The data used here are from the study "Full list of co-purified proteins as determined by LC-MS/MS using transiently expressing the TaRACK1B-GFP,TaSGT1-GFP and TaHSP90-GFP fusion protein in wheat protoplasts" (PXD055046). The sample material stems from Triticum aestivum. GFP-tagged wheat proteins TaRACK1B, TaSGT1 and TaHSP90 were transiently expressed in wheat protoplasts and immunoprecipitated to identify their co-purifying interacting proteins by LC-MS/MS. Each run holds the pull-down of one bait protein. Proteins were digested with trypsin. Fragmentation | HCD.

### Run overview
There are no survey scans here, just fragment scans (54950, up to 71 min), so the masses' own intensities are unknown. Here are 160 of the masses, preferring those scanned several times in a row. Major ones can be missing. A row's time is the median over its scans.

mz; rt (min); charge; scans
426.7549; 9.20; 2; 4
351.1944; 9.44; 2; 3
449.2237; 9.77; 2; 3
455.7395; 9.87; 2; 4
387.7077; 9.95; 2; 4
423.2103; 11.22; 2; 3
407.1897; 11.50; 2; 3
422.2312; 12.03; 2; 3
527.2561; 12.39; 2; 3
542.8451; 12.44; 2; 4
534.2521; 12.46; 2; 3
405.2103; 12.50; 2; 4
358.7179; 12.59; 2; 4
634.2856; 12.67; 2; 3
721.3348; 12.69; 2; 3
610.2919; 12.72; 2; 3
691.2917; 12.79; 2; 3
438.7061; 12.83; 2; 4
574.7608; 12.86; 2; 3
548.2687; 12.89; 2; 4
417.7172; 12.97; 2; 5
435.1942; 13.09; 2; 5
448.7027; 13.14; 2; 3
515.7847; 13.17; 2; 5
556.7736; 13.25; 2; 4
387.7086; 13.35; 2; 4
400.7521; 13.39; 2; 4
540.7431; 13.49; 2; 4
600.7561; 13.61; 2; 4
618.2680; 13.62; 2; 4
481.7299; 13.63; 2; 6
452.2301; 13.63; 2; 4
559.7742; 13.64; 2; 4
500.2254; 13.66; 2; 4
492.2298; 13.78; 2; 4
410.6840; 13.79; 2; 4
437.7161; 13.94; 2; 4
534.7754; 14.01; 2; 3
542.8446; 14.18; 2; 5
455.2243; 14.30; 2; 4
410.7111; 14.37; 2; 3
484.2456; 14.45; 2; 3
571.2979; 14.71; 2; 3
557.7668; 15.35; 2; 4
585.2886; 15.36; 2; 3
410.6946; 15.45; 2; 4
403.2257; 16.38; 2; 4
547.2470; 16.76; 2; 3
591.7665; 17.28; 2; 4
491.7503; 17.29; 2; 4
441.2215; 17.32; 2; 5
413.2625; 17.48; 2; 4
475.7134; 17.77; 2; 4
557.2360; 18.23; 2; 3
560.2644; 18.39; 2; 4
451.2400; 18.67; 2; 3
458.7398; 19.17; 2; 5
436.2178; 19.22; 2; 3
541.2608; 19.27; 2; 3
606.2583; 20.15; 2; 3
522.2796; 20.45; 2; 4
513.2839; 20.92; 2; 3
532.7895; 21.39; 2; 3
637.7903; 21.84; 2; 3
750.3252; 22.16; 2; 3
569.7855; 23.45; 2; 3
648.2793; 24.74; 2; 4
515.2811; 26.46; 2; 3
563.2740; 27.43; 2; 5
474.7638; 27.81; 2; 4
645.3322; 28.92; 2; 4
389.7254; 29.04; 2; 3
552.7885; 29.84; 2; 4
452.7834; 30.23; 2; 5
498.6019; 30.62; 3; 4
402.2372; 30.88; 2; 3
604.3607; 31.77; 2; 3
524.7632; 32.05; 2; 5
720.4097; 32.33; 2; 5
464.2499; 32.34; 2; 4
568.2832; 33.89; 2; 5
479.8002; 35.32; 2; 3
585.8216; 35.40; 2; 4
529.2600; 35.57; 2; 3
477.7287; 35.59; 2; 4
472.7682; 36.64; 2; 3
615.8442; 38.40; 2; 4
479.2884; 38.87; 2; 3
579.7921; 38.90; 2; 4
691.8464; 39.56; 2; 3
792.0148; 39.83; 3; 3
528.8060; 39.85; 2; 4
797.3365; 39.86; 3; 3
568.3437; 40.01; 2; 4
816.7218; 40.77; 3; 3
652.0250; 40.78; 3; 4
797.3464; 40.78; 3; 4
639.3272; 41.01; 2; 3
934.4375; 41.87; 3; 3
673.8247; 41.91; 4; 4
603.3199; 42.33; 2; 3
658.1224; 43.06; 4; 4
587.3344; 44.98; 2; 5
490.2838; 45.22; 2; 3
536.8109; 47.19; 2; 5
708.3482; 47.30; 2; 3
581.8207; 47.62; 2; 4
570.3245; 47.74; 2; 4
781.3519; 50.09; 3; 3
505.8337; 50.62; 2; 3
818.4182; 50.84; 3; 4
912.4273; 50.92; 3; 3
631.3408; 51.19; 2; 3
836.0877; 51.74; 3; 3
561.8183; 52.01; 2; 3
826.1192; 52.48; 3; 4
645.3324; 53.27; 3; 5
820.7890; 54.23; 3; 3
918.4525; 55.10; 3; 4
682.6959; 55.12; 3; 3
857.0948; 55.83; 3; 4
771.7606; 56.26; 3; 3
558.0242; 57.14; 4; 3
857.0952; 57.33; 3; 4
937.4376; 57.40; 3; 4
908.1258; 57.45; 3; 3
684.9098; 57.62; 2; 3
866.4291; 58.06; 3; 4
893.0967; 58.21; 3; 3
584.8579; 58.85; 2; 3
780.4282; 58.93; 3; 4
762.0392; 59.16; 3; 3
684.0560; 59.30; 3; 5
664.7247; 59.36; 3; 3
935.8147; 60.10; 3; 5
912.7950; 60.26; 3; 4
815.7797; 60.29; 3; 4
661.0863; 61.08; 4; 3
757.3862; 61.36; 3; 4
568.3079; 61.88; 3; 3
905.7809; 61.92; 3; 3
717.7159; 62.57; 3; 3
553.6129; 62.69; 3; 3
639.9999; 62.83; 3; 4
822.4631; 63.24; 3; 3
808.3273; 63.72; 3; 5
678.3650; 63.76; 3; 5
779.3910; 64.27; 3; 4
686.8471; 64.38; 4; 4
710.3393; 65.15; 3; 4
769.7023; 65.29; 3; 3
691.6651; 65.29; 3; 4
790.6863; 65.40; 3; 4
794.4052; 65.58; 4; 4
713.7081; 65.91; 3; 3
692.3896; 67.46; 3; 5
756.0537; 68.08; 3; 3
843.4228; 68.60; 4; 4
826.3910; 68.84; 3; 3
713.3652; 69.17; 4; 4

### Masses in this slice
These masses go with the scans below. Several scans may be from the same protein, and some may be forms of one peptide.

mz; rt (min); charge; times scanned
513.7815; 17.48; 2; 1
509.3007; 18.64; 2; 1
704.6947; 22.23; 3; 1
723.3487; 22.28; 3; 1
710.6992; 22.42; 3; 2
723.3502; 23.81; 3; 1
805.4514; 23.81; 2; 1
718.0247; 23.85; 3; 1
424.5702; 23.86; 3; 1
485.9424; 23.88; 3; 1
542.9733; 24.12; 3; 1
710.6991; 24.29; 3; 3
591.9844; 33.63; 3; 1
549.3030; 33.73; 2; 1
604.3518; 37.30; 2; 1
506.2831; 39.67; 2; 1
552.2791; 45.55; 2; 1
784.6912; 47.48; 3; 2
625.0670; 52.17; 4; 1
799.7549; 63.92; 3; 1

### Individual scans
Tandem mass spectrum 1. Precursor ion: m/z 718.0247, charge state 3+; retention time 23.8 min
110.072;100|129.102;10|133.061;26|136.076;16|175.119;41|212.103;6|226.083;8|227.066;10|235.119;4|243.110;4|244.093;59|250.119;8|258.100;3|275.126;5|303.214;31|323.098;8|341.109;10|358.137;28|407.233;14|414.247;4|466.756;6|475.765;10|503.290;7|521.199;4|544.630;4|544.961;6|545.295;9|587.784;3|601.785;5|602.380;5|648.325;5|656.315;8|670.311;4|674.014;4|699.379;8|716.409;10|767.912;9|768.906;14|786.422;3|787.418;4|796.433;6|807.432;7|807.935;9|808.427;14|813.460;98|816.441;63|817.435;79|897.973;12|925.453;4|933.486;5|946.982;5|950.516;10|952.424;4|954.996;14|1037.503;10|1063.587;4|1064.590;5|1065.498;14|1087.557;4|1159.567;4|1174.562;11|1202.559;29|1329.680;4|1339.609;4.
Interpretation: not identified

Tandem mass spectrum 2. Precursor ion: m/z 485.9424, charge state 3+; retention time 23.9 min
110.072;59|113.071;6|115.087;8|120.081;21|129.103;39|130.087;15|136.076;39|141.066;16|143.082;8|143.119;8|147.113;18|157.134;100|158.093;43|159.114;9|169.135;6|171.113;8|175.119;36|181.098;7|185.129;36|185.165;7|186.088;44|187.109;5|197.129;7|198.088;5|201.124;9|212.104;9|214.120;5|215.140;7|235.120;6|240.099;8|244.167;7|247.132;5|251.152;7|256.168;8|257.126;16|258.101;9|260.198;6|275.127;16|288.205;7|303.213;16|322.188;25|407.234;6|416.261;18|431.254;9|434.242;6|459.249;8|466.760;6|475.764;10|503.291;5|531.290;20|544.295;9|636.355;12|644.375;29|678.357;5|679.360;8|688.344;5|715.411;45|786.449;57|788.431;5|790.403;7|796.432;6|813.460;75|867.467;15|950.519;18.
Interpretation: AIAIHHPNVAEKR
Match confidence: near certain
From: Protease 1 (P15636, Achromobacter lyticus), a common contaminant
Labelled peaks: {"175.12": "y1", "303.21": "y2", "503.29": "y4", "813.46": "y7", "407.23": "y7 2+", "950.52": "y8", "475.76": "y8 2+", "544.30": "y9 2+", "636.36": "y11 2+", "185.13": "b2", "256.17": "b3", "322.19": "b6 2+", "158.09": "y1-NH3", "796.43": "y7-NH3", "466.76": "y8-H2O 2+", "157.13": "a2", "143.12": "int(VA-CO)", "171.11": "int(VA)", "212.10": "int(PN)", "214.12": "int(NV)", "235.12": "int(HP)", "247.13": "int(HH-CO)", "251.15": "int(IH)", "275.13": "int(HH)", "459.25": "int(AIHH)", "110.07": "H immonium"}

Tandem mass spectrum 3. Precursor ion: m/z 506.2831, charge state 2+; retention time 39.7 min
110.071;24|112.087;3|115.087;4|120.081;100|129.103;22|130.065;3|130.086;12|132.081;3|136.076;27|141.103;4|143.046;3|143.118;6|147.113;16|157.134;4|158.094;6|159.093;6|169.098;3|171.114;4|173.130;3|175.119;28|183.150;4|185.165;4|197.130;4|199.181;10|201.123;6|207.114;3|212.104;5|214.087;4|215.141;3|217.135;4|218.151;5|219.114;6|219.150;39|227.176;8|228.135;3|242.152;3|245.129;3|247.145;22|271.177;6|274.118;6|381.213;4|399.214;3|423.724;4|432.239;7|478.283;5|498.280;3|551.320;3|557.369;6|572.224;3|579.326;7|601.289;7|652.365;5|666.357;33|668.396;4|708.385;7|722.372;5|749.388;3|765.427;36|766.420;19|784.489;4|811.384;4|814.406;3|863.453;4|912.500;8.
Interpretation: VFVSTFVGR
Match confidence: near certain
From: non-specific serine/threonine protein kinase (LOC123062794, A0A3B6EMB4)
Labelled peaks: {"175.12": "y1", "478.28": "y4", "579.33": "y5", "666.36": "y6", "765.43": "y7", "912.50": "y8", "247.15": "b2", "158.09": "y1-NH3", "219.15": "a2", "112.09": "R-NH3 immonium", "120.08": "F immonium"}

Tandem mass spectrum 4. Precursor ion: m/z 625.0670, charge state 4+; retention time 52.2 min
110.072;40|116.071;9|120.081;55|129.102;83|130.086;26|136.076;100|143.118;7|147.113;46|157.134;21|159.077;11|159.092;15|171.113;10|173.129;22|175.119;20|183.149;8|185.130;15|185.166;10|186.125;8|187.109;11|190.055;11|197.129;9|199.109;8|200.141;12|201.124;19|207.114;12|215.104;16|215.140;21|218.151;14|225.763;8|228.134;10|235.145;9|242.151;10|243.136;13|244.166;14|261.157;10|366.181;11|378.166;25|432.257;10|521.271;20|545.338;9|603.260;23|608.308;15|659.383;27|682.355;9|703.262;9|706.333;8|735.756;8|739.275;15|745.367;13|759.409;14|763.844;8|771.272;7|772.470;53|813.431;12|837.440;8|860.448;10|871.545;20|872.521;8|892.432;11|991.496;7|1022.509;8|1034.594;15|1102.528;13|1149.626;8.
Interpretation: IEGKPFSIVDADSFVFHSPYNK
Match confidence: near certain
From: Hydroxymethylglutaryl-CoA synthase (A0A3B6IYZ0)
Labelled peaks: {"147.11": "y1", "261.16": "y2", "521.27": "y4", "608.31": "y5", "745.37": "y6", "892.43": "y7", "991.50": "y8", "706.33": "y12 2+", "763.84": "y13 2+", "243.14": "b2", "759.41": "b7", "129.10": "y1-H2O", "130.09": "y1-NH3", "215.14": "a2", "110.07": "H immonium", "120.08": "F immonium", "136.08": "Y immonium"}

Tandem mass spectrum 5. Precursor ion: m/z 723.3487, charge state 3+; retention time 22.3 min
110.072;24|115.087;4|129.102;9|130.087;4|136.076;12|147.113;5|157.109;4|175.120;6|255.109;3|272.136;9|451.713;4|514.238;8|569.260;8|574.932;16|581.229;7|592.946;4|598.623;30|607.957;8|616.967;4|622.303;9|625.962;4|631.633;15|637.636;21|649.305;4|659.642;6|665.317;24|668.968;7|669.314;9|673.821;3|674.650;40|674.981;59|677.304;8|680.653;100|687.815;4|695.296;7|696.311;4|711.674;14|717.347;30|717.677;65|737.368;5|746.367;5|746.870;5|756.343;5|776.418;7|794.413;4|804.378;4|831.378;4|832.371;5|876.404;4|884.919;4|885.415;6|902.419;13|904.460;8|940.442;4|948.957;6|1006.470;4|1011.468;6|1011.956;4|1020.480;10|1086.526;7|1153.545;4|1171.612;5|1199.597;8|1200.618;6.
Interpretation: RDQNYPGAIAIHHPNVAEK plus a calcium ion in place of two protons (+37.947 Da), site not determined
Match confidence: very likely
From: Protease 1 (P15636, Achromobacter lyticus), a common contaminant
Labelled peaks: {"147.11": "y1", "695.30": "y6", "832.37": "y7", "1153.55": "y10", "746.37": "y14 2+", "884.92": "y16 2+", "948.96": "y17 2+", "1006.47": "y18 2+", "272.14": "b2", "514.24": "b4", "677.30": "b5", "831.38": "b7", "902.42": "b8", "451.71": "b8 2+", "1086.53": "b10", "1199.60": "b11", "737.37": "b13 2+", "1011.47": "b18 2+", "129.10": "y1-H2O", "130.09": "y1-NH3", "581.23": "y5-NH3", "876.40": "y16-NH3 2+", "940.44": "y17-NH3 2+", "255.11": "b2-NH3", "756.34": "b6-H2O", "649.31": "a5", "717.35": "p-H2O 3+", "717.68": "p-NH3 3+", "110.07": "H immonium", "136.08": "Y immonium", "746.87": "y14 2+ M+1", "885.42": "y16 2+ M+1"}

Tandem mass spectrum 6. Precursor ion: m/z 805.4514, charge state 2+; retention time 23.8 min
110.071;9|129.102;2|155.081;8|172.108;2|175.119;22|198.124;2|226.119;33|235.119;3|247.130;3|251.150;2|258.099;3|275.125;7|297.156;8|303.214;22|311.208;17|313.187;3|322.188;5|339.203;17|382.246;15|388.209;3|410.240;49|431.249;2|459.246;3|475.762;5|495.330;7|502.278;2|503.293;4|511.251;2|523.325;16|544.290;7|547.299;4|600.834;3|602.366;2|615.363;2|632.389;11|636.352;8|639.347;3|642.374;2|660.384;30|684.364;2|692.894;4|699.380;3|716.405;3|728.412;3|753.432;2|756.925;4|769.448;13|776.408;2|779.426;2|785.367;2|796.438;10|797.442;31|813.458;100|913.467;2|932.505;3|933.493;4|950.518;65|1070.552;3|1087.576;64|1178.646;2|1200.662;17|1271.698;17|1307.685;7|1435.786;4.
Compared with scan 2, this peptide measures about 154.08 Da heavier. The peaks in common include scan 2's y1, y2, y4, y7, y8, y8 2+, y9 2+ and y11 2+. Shifted by that mass: that scan's b2 to 339.20 (b4 here), b3 to 410.24 (b5 here).
Interpretation: PGAIAIHHPNVAEKR
Match confidence: near certain
From: Protease 1 (P15636, Achromobacter lyticus), a common contaminant
Labelled peaks: {"175.12": "y1", "303.21": "y2", "503.29": "y4", "602.37": "y5", "716.41": "y6", "813.46": "y7", "950.52": "y8", "475.76": "y8 2+", "1087.58": "y9", "544.29": "y9 2+", "1200.66": "y10", "600.83": "y10 2+", "1271.70": "y11", "636.35": "y11 2+", "692.89": "y12 2+", "728.41": "y13 2+", "756.93": "y14 2+", "155.08": "b2", "226.12": "b3", "339.20": "b4", "410.24": "b5", "523.33": "b6", "660.38": "b7", "797.44": "b8", "1178.65": "b12", "1307.69": "b13", "1435.79": "b14", "699.38": "y6-NH3", "932.51": "y8-H2O", "933.49": "y8-NH3", "1070.55": "y9-NH3", "642.37": "b7-H2O", "779.43": "b8-H2O", "198.12": "a3", "311.21": "a4", "382.25": "a5", "495.33": "a6", "632.39": "a7", "769.45": "a8", "796.44": "p-H2O 2+", "235.12": "int(HP)", "247.13": "int(HH-CO)", "251.15": "int(IH)", "275.13": "int(HH)", "313.19": "int(GAIA)", "322.19": "int(AIH)", "388.21": "int(IHH)", "459.25": "int(AIHH)", "511.25": "int(PNVAE)", "639.35": "int(PNVAEK)", "110.07": "H immonium"}

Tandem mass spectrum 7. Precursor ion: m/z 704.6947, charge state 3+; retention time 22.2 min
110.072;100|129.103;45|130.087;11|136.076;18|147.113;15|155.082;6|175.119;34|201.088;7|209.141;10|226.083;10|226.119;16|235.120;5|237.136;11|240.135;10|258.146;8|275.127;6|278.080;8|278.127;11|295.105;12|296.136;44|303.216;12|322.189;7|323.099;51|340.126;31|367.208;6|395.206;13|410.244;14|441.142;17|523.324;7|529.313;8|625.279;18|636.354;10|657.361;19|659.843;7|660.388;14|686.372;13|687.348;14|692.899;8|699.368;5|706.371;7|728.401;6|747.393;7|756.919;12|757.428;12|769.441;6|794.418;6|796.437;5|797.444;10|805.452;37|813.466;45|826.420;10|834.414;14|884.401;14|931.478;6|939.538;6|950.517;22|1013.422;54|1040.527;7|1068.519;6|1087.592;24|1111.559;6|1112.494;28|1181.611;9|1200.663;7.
Relative to scan 6, the neutral mass is about 502.17 Da heavier. The peaks in common include scan 6's y2, y7, y8, y9, y10, y11 2+, y12 2+ and y14 2+.
Interpretation: D[Dehydrated]QNYPGAIAIHHPNVAEKR
Match confidence: very likely
From: Protease 1 (P15636, Achromobacter lyticus), a common contaminant
Labelled peaks: {"175.12": "y1", "303.22": "y2", "813.47": "y7", "950.52": "y8", "1087.59": "y9", "1200.66": "y10", "636.35": "y11 2+", "692.90": "y12 2+", "756.92": "y14 2+", "805.45": "y15 2+", "226.08": "b2", "340.13": "b3", "796.44": "y7-NH3", "323.10": "b3-NH3", "155.08": "int(PG)", "201.09": "int(AE)", "226.12": "int(PGA)", "235.12": "int(HP)", "240.14": "int(EK-H2O)", "258.15": "int(EK)", "275.13": "int(HH)", "322.19": "int(AIH)", "410.24": "int(PGAIA)", "523.32": "int(PGAIAI)", "110.07": "H immonium", "136.08": "Y immonium", "757.43": "y14 2+ M+1"}

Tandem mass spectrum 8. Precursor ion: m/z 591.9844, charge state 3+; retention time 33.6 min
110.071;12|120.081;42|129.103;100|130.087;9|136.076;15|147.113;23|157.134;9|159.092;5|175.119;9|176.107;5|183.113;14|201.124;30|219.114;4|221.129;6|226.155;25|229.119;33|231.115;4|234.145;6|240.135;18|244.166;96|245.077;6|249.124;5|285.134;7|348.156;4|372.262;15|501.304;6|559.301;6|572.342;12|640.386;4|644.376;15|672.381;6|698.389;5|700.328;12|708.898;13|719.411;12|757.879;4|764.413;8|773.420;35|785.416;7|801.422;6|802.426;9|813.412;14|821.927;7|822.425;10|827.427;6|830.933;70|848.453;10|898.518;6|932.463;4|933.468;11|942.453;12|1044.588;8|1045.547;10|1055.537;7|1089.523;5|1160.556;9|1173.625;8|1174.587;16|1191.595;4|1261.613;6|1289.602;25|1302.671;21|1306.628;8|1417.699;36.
Interpretation: IDEEGRIIEFAEKPK
Match confidence: near certain
From: Glucose-1-phosphate adenylyltransferase small subunit, chloroplastic/amyloplastic (AGP-S, P30523)
Labelled peaks: {"147.11": "y1", "244.17": "y2", "372.26": "y3", "501.30": "y4", "572.34": "y5", "719.41": "y6", "848.45": "y7", "644.38": "y11 2+", "708.90": "y12 2+", "773.42": "y13 2+", "830.93": "y14 2+", "229.12": "b2", "700.33": "b6", "813.41": "b7", "1055.54": "b9", "129.10": "y1-H2O", "130.09": "y1-NH3", "226.16": "y2-H2O", "764.41": "y13-H2O 2+", "821.93": "y14-H2O 2+", "822.43": "y14-NH3 2+", "201.12": "a2", "785.42": "a7", "219.11": "int(FA)", "245.08": "int(DE)", "348.16": "int(EFA)", "120.08": "F immonium"}

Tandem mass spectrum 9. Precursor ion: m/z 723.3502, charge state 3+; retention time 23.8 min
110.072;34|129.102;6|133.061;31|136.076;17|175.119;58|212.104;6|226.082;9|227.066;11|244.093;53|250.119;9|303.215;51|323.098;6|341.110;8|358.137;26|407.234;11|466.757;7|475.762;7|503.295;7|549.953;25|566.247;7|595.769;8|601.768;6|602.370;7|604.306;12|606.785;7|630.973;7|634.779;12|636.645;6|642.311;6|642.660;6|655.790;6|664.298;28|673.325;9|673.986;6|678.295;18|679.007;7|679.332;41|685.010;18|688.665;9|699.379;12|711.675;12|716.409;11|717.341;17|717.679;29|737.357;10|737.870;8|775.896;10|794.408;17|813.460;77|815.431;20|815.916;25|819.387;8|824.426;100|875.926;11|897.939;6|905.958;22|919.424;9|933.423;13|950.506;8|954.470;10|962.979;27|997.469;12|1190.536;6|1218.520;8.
Interpretation: unidentified

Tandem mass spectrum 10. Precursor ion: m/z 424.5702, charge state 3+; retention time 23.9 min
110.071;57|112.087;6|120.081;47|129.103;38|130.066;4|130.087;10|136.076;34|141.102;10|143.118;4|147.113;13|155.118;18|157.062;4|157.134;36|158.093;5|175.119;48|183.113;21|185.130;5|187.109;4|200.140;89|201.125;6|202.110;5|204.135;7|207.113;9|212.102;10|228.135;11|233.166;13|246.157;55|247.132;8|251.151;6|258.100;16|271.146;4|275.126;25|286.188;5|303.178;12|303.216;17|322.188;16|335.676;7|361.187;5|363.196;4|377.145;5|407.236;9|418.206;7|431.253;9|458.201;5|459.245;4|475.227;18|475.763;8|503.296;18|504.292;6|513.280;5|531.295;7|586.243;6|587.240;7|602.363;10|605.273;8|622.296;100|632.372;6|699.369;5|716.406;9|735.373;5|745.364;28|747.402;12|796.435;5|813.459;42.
Compared with scan 2, this peptide measures about 184.12 Da lighter. Shared peaks include that scan's b2, y1, y2, y4, y7, y7 2+ and y8 2+.
Interpretation: AIHHPNVAEKR
Match confidence: near certain
From: Protease 1 (P15636, Achromobacter lyticus), a common contaminant
Labelled peaks: {"175.12": "y1", "303.22": "y2", "503.30": "y4", "602.36": "y5", "716.41": "y6", "813.46": "y7", "407.24": "y7 2+", "475.76": "y8 2+", "363.20": "y9 3+", "185.13": "b2", "322.19": "b3", "459.25": "b4", "335.68": "b6 2+", "158.09": "y1-NH3", "286.19": "y2-NH3", "796.44": "y7-NH3", "157.13": "a2", "431.25": "a4", "110.07": "H immonium", "112.09": "R-NH3 immonium"}

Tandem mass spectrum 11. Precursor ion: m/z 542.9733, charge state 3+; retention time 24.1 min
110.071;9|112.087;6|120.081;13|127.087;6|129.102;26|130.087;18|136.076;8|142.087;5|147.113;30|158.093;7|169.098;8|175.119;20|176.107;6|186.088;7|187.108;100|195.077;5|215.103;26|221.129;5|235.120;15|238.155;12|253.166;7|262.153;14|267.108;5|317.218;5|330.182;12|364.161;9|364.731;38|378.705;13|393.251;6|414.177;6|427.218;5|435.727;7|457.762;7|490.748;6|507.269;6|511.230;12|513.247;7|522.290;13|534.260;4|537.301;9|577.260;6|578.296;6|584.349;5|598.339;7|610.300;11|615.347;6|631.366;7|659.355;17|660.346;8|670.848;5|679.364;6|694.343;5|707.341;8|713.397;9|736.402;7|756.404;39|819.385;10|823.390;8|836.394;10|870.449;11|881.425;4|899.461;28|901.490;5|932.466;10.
Interpretation: unidentified
A peptide near this m/z would explain some peaks: DVNPHEFVK (2+, m/z 542.77): y1 147.11, b2 215.10, y3 393.25, y4 522.29, y5 659.36, y6 756.40, y7 870.45

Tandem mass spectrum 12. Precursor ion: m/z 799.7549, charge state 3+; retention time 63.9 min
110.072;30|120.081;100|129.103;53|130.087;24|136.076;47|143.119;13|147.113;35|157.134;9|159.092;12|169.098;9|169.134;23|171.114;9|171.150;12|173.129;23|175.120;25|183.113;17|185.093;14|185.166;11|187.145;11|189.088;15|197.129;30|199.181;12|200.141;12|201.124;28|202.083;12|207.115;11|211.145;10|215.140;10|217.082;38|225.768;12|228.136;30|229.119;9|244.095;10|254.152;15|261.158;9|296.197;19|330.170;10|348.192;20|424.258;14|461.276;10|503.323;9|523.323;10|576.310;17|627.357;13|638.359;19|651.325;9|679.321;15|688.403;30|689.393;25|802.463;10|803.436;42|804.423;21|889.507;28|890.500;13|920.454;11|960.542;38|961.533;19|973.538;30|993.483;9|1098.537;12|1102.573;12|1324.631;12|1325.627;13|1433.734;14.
Interpretation: INEGQHPFSLSNIASILDISNK
Match confidence: near certain
From: Hydroxymethylglutaryl-CoA synthase (A0A3B6IYZ0)
Labelled peaks: {"147.11": "y1", "261.16": "y2", "348.19": "y3", "461.28": "y4", "576.31": "y5", "689.39": "y6", "802.46": "y7", "889.51": "y8", "960.54": "y9", "228.14": "b2", "679.32": "b6", "1324.63": "b12", "129.10": "y1-H2O", "130.09": "y1-NH3", "200.14": "a2", "651.33": "a6", "110.07": "H immonium", "120.08": "F immonium", "1325.63": "b12 M+1"}

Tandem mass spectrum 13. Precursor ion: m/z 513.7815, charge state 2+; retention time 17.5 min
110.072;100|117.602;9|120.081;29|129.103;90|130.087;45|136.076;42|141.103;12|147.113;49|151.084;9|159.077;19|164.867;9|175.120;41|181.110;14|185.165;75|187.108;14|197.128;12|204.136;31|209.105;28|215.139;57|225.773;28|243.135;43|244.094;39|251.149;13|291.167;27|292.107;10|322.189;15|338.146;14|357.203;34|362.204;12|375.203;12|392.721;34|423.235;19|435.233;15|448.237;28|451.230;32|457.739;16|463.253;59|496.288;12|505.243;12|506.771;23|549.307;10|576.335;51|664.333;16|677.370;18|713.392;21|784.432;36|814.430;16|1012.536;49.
Interpretation: LEAHLTASGK
Match confidence: near certain
From: ATP phosphoribosyltransferase (LOC123105841, A0A3B6JPG5)
Labelled peaks: {"147.11": "y1", "204.14": "y2", "291.17": "y3", "362.20": "y4", "463.25": "y5", "576.34": "y6", "713.39": "y7", "357.20": "y7 2+", "784.43": "y8", "392.72": "y8 2+", "243.14": "b2", "451.23": "b4", "129.10": "y1-H2O", "130.09": "y1-NH3", "187.11": "y2-NH3", "448.24": "y9-H2O 2+", "215.14": "a2", "423.24": "a4", "159.08": "int(AS)", "181.11": "int(AH-CO)", "209.11": "int(AH)", "251.15": "int(HL)", "322.19": "int(AHL)", "338.15": "int(EAH)", "110.07": "H immonium"}

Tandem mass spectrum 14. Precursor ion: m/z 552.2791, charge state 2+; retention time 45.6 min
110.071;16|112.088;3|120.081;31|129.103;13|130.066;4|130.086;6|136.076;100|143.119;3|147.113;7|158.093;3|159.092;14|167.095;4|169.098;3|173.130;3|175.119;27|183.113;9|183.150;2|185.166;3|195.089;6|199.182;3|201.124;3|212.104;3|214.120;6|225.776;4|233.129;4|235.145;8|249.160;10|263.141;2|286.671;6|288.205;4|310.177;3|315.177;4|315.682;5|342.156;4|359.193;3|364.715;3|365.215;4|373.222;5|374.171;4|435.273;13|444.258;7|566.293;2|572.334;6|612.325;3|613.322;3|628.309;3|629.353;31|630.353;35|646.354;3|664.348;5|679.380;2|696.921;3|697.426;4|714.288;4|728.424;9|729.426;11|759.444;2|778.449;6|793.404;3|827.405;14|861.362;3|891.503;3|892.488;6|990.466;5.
Interpretation: LYYNDFLR
Match confidence: near certain
From: Hydroxymethylglutaryl-CoA synthase (A0A3B6IYZ0)
Labelled peaks: {"175.12": "y1", "288.21": "y2", "435.27": "y3", "664.35": "y5", "827.41": "y6", "990.47": "y7", "158.09": "y1-NH3", "249.16": "a2", "112.09": "R-NH3 immonium", "120.08": "F immonium", "136.08": "Y immonium"}

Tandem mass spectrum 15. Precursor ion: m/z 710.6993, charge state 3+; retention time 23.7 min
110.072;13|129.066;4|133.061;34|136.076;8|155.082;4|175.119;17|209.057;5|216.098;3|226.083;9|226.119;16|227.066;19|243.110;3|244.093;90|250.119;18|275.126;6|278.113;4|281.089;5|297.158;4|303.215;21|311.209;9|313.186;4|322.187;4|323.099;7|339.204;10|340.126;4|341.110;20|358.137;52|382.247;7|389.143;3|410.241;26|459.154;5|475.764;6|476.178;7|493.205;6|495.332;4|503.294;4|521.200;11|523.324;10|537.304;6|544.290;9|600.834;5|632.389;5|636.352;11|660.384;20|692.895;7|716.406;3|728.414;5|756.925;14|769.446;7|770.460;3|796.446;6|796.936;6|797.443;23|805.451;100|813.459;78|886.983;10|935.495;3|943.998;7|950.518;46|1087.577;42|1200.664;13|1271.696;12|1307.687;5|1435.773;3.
Against scan 7, this peptide measures about 18.01 Da heavier. The peaks in common include that scan's y7, y8, y9, y10, y11 2+, y12 2+, y14 2+ and y15 2+. Moved by the same mass: scan 7's b2 to 244.09, b3 to 358.14.
Interpretation: DQNYPGAIAIHHPNVAEKR
Match confidence: near certain
From: Protease 1 (P15636, Achromobacter lyticus), a common contaminant
Labelled peaks: {"175.12": "y1", "303.22": "y2", "503.29": "y4", "716.41": "y6", "813.46": "y7", "950.52": "y8", "475.76": "y8 2+", "1087.58": "y9", "544.29": "y9 2+", "1200.66": "y10", "600.83": "y10 2+", "1271.70": "y11", "636.35": "y11 2+", "692.90": "y12 2+", "728.41": "y13 2+", "756.93": "y14 2+", "805.45": "y15 2+", "886.98": "y16 2+", "944.00": "y17 2+", "244.09": "b2", "358.14": "b3", "521.20": "b4", "796.94": "y15-NH3 2+", "935.50": "y17-NH3 2+", "226.08": "b2-H2O", "227.07": "b2-NH3", "340.13": "b3-H2O", "341.11": "b3-NH3", "216.10": "a2", "493.21": "a4", "129.07": "int(GA)", "155.08": "int(PG)", "226.12": "int(PGA)", "243.11": "int(QN)", "250.12": "int(NY-CO)", "275.13": "int(HH)", "278.11": "int(NY)", "313.19": "int(GAIA)", "322.19": "int(AIH)", "339.20": "int(PGAI)", "410.24": "int(PGAIA)", "523.32": "int(PGAIAI)", "110.07": "H immonium", "136.08": "Y immonium"}

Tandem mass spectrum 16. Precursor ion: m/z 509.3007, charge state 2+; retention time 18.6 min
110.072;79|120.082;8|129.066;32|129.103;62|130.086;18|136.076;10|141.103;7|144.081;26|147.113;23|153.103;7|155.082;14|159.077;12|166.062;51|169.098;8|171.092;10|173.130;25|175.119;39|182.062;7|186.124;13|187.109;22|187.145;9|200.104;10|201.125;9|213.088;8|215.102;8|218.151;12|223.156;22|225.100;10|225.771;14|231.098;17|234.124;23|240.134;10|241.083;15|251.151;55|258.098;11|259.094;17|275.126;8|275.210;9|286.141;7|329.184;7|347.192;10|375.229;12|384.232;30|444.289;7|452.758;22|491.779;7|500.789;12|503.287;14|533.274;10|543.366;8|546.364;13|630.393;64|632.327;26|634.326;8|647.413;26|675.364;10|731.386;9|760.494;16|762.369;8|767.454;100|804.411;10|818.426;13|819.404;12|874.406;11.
Interpretation: IHHSVVGLR
Match confidence: very likely
From: Glucose-1-phosphate adenylyltransferase small subunit, chloroplastic/amyloplastic (AGP-S, P30523)
Labelled peaks: {"175.12": "y1", "444.29": "y4", "543.37": "y5", "630.39": "y6", "767.45": "y7", "384.23": "y7 2+", "452.76": "y8 2+", "251.15": "b2", "375.23": "y7-H2O 2+", "223.16": "a2", "500.79": "p-NH3 2+", "110.07": "H immonium"}

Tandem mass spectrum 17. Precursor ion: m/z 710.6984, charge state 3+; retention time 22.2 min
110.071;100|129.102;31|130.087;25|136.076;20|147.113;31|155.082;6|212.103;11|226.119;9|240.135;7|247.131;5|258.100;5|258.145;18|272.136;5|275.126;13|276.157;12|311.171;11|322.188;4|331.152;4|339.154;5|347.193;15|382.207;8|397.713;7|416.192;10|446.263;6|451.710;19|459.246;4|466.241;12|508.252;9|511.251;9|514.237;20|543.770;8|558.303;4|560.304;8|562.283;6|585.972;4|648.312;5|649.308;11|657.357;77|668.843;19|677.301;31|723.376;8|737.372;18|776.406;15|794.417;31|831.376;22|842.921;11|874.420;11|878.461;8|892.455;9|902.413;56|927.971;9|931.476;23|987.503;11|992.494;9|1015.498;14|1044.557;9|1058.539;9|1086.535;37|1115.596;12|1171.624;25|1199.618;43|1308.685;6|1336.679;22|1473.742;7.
Compared with scan 5, the neutral mass is about 37.95 Da lighter. Shared peaks include scan 5's b5, b7, b8, b8 2+, b10, b11, b13 2+ and y1. Shifted by that mass, divided by the ion's charge: that scan's b18 2+ to 992.49, y6 to 657.36, y7 to 794.42, y10 to 1115.60, y18 2+ to 987.50.
Interpretation: RDQNYPGAIAIHHPNVAEK
Match confidence: near certain
From: Protease 1 (P15636, Achromobacter lyticus), a common contaminant
Labelled peaks: {"147.11": "y1", "276.16": "y2", "347.19": "y3", "446.26": "y4", "560.30": "y5", "657.36": "y6", "794.42": "y7", "397.71": "y7 2+", "931.48": "y8", "466.24": "y8 2+", "1044.56": "y9", "1115.60": "y10", "558.30": "y10 2+", "987.50": "y18 2+", "272.14": "b2", "514.24": "b4", "677.30": "b5", "339.15": "b5 2+", "831.38": "b7", "416.19": "b7 2+", "902.41": "b8", "451.71": "b8 2+", "1015.50": "b9", "508.25": "b9 2+", "1086.54": "b10", "543.77": "b10 2+", "1199.62": "b11", "1336.68": "b12", "668.84": "b12 2+", "1473.74": "b13", "737.37": "b13 2+", "842.92": "b15 2+", "892.46": "b16 2+", "927.97": "b17 2+", "992.49": "b18 2+", "129.10": "y1-H2O", "130.09": "y1-NH3", "258.15": "y2-H2O", "776.41": "y7-H2O", "649.31": "a5", "874.42": "a8", "1058.54": "a10", "1171.62": "a11", "1308.69": "a12", "155.08": "int(PG)", "212.10": "int(PN)", "226.12": "int(PGA)", "247.13": "int(HH-CO)", "275.13": "int(HH)", "311.17": "int(PNV)", "322.19": "int(AIH)", "382.21": "int(PNVA)", "459.25": "int(AIHH)", "511.25": "int(PNVAE)", "110.07": "H immonium", "136.08": "Y immonium"}

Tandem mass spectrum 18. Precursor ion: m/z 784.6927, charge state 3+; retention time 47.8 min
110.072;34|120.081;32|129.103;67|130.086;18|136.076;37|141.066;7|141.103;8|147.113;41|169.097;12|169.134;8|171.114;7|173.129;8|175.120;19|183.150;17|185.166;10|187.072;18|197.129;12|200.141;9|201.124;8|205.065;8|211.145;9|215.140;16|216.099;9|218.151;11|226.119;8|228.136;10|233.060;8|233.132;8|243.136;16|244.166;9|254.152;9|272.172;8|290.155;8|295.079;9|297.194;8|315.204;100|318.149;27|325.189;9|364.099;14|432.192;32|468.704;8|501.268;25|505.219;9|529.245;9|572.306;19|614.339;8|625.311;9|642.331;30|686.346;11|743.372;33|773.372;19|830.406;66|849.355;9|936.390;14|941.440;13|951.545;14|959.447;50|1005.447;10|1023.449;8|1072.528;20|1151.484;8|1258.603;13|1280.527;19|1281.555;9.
Interpretation: not identified

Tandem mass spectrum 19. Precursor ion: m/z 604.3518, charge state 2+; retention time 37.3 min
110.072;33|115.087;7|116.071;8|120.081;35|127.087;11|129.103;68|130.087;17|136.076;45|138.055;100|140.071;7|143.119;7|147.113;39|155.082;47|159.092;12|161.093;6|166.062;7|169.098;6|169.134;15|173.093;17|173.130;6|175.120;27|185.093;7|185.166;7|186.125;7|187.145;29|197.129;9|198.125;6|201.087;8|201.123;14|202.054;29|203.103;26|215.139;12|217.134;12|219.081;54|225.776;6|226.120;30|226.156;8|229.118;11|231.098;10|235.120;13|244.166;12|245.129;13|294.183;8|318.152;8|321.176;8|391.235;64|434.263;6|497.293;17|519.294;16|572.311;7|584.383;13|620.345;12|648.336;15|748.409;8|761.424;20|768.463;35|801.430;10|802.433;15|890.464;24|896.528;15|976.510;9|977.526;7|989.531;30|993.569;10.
Interpretation: TLPGAPSPLQVK
Match confidence: likely
From: RRM domain-containing protein (LOC123181815, A0A3B5ZWW8), if the peptide is right
Labelled peaks: {"147.11": "y1", "584.38": "y5", "768.46": "y7", "896.53": "y9", "993.57": "y10", "497.29": "y10 2+", "215.14": "b2", "129.10": "y1-H2O", "130.09": "y1-NH3", "197.13": "b2-H2O", "294.18": "b3-H2O", "519.29": "b6-H2O", "187.15": "a2"}

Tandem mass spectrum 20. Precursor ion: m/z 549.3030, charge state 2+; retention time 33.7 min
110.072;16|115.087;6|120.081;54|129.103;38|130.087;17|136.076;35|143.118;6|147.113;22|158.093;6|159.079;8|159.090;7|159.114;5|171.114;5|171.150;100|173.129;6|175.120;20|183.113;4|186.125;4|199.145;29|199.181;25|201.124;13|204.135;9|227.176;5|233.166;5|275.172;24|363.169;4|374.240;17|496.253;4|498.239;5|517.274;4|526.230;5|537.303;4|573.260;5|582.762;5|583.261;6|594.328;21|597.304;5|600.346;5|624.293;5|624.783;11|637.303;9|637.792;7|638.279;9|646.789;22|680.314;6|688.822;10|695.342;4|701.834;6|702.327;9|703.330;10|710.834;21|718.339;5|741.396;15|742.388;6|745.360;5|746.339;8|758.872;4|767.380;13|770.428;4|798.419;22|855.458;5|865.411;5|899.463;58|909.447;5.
Interpretation: VVTGFGYVGAK
Match confidence: near certain
From: ATP phosphoribosyltransferase (LOC123105841, A0A3B6JPG5)
Labelled peaks: {"147.11": "y1", "275.17": "y3", "374.24": "y4", "537.30": "y5", "594.33": "y6", "741.40": "y7", "798.42": "y8", "899.46": "y9", "199.15": "b2", "129.10": "y1-H2O", "130.09": "y1-NH3", "201.12": "y2-NH3", "171.15": "a2", "159.08": "int(TG)", "363.17": "int(TGFG)", "120.08": "F immonium", "136.08": "Y immonium"}

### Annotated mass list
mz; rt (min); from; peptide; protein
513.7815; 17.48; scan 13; LEAHLTASGK; ATP phosphoribosyltransferase (A0A3B6JPG5)
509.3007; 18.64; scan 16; IHHSVVGLR; AGP-S
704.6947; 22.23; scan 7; D[Dehydrated]QNYPGAIAIHHPNVAEKR; Protease 1 (P15636) of Achromobacter lyticus, a contaminant
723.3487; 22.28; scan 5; RDQNYPGAIAIHHPNVAEK with a calcium ion in place of two protons (+37.947 Da); the site is not settled; Protease 1 (P15636) of Achromobacter lyticus, a contaminant
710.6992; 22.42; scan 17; RDQNYPGAIAIHHPNVAEK; Protease 1 (P15636) of Achromobacter lyticus, a contaminant
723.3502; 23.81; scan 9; not assigned; -
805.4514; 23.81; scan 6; PGAIAIHHPNVAEKR; Protease 1 (P15636) of Achromobacter lyticus, a contaminant
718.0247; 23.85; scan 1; not assigned; -
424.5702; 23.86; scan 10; AIHHPNVAEKR; Protease 1 (P15636) of Achromobacter lyticus, a contaminant
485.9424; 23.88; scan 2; AIAIHHPNVAEKR; Protease 1 (P15636) of Achromobacter lyticus, a contaminant
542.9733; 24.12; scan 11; not assigned; -
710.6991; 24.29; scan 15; DQNYPGAIAIHHPNVAEKR; Protease 1 (P15636) of Achromobacter lyticus, a contaminant
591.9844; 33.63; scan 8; IDEEGRIIEFAEKPK; AGP-S
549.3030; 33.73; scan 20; VVTGFGYVGAK; ATP phosphoribosyltransferase (A0A3B6JPG5)
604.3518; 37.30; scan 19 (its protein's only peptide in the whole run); TLPGAPSPLQVK (uncertain); RRM domain-containing protein (A0A3B5ZWW8), if the peptide is right (rests on one peptide)
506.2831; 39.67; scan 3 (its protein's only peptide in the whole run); VFVSTFVGR; non-specific serine/threonine protein kinase (A0A3B6EMB4) (rests on one peptide)
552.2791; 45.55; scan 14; LYYNDFLR; Hydroxymethylglutaryl-CoA synthase (A0A3B6IYZ0)
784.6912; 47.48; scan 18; not assigned; -
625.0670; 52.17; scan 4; IEGKPFSIVDADSFVFHSPYNK; Hydroxymethylglutaryl-CoA synthase (A0A3B6IYZ0)
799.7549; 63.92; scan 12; INEGQHPFSLSNIASILDISNK; Hydroxymethylglutaryl-CoA synthase (A0A3B6IYZ0)

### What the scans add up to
- Scans 2, 5, 6, 7, 10, 15 and 17: 5 peptides of Protease 1 (P15636, Achromobacter lyticus), a common contaminant. These scans cover residues 342-361 of its 653 residues.
- Scans 4, 12 and 14: 3 peptides of Hydroxymethylglutaryl-CoA synthase (A0A3B6IYZ0). These scans cover residues 235-256, 265-272 and 374-395 of its 465 residues.
- Scans 8 and 16: 2 peptides of Glucose-1-phosphate adenylyltransferase small subunit, chloroplastic/amyloplastic (AGP-S, P30523). These scans cover residues 208-222 and 366-374 of its 473 residues.
- Scans 13 and 20: 2 peptides of ATP phosphoribosyltransferase (LOC123105841, A0A3B6JPG5). These scans cover residues 204-214 and 299-308 of its 408 residues.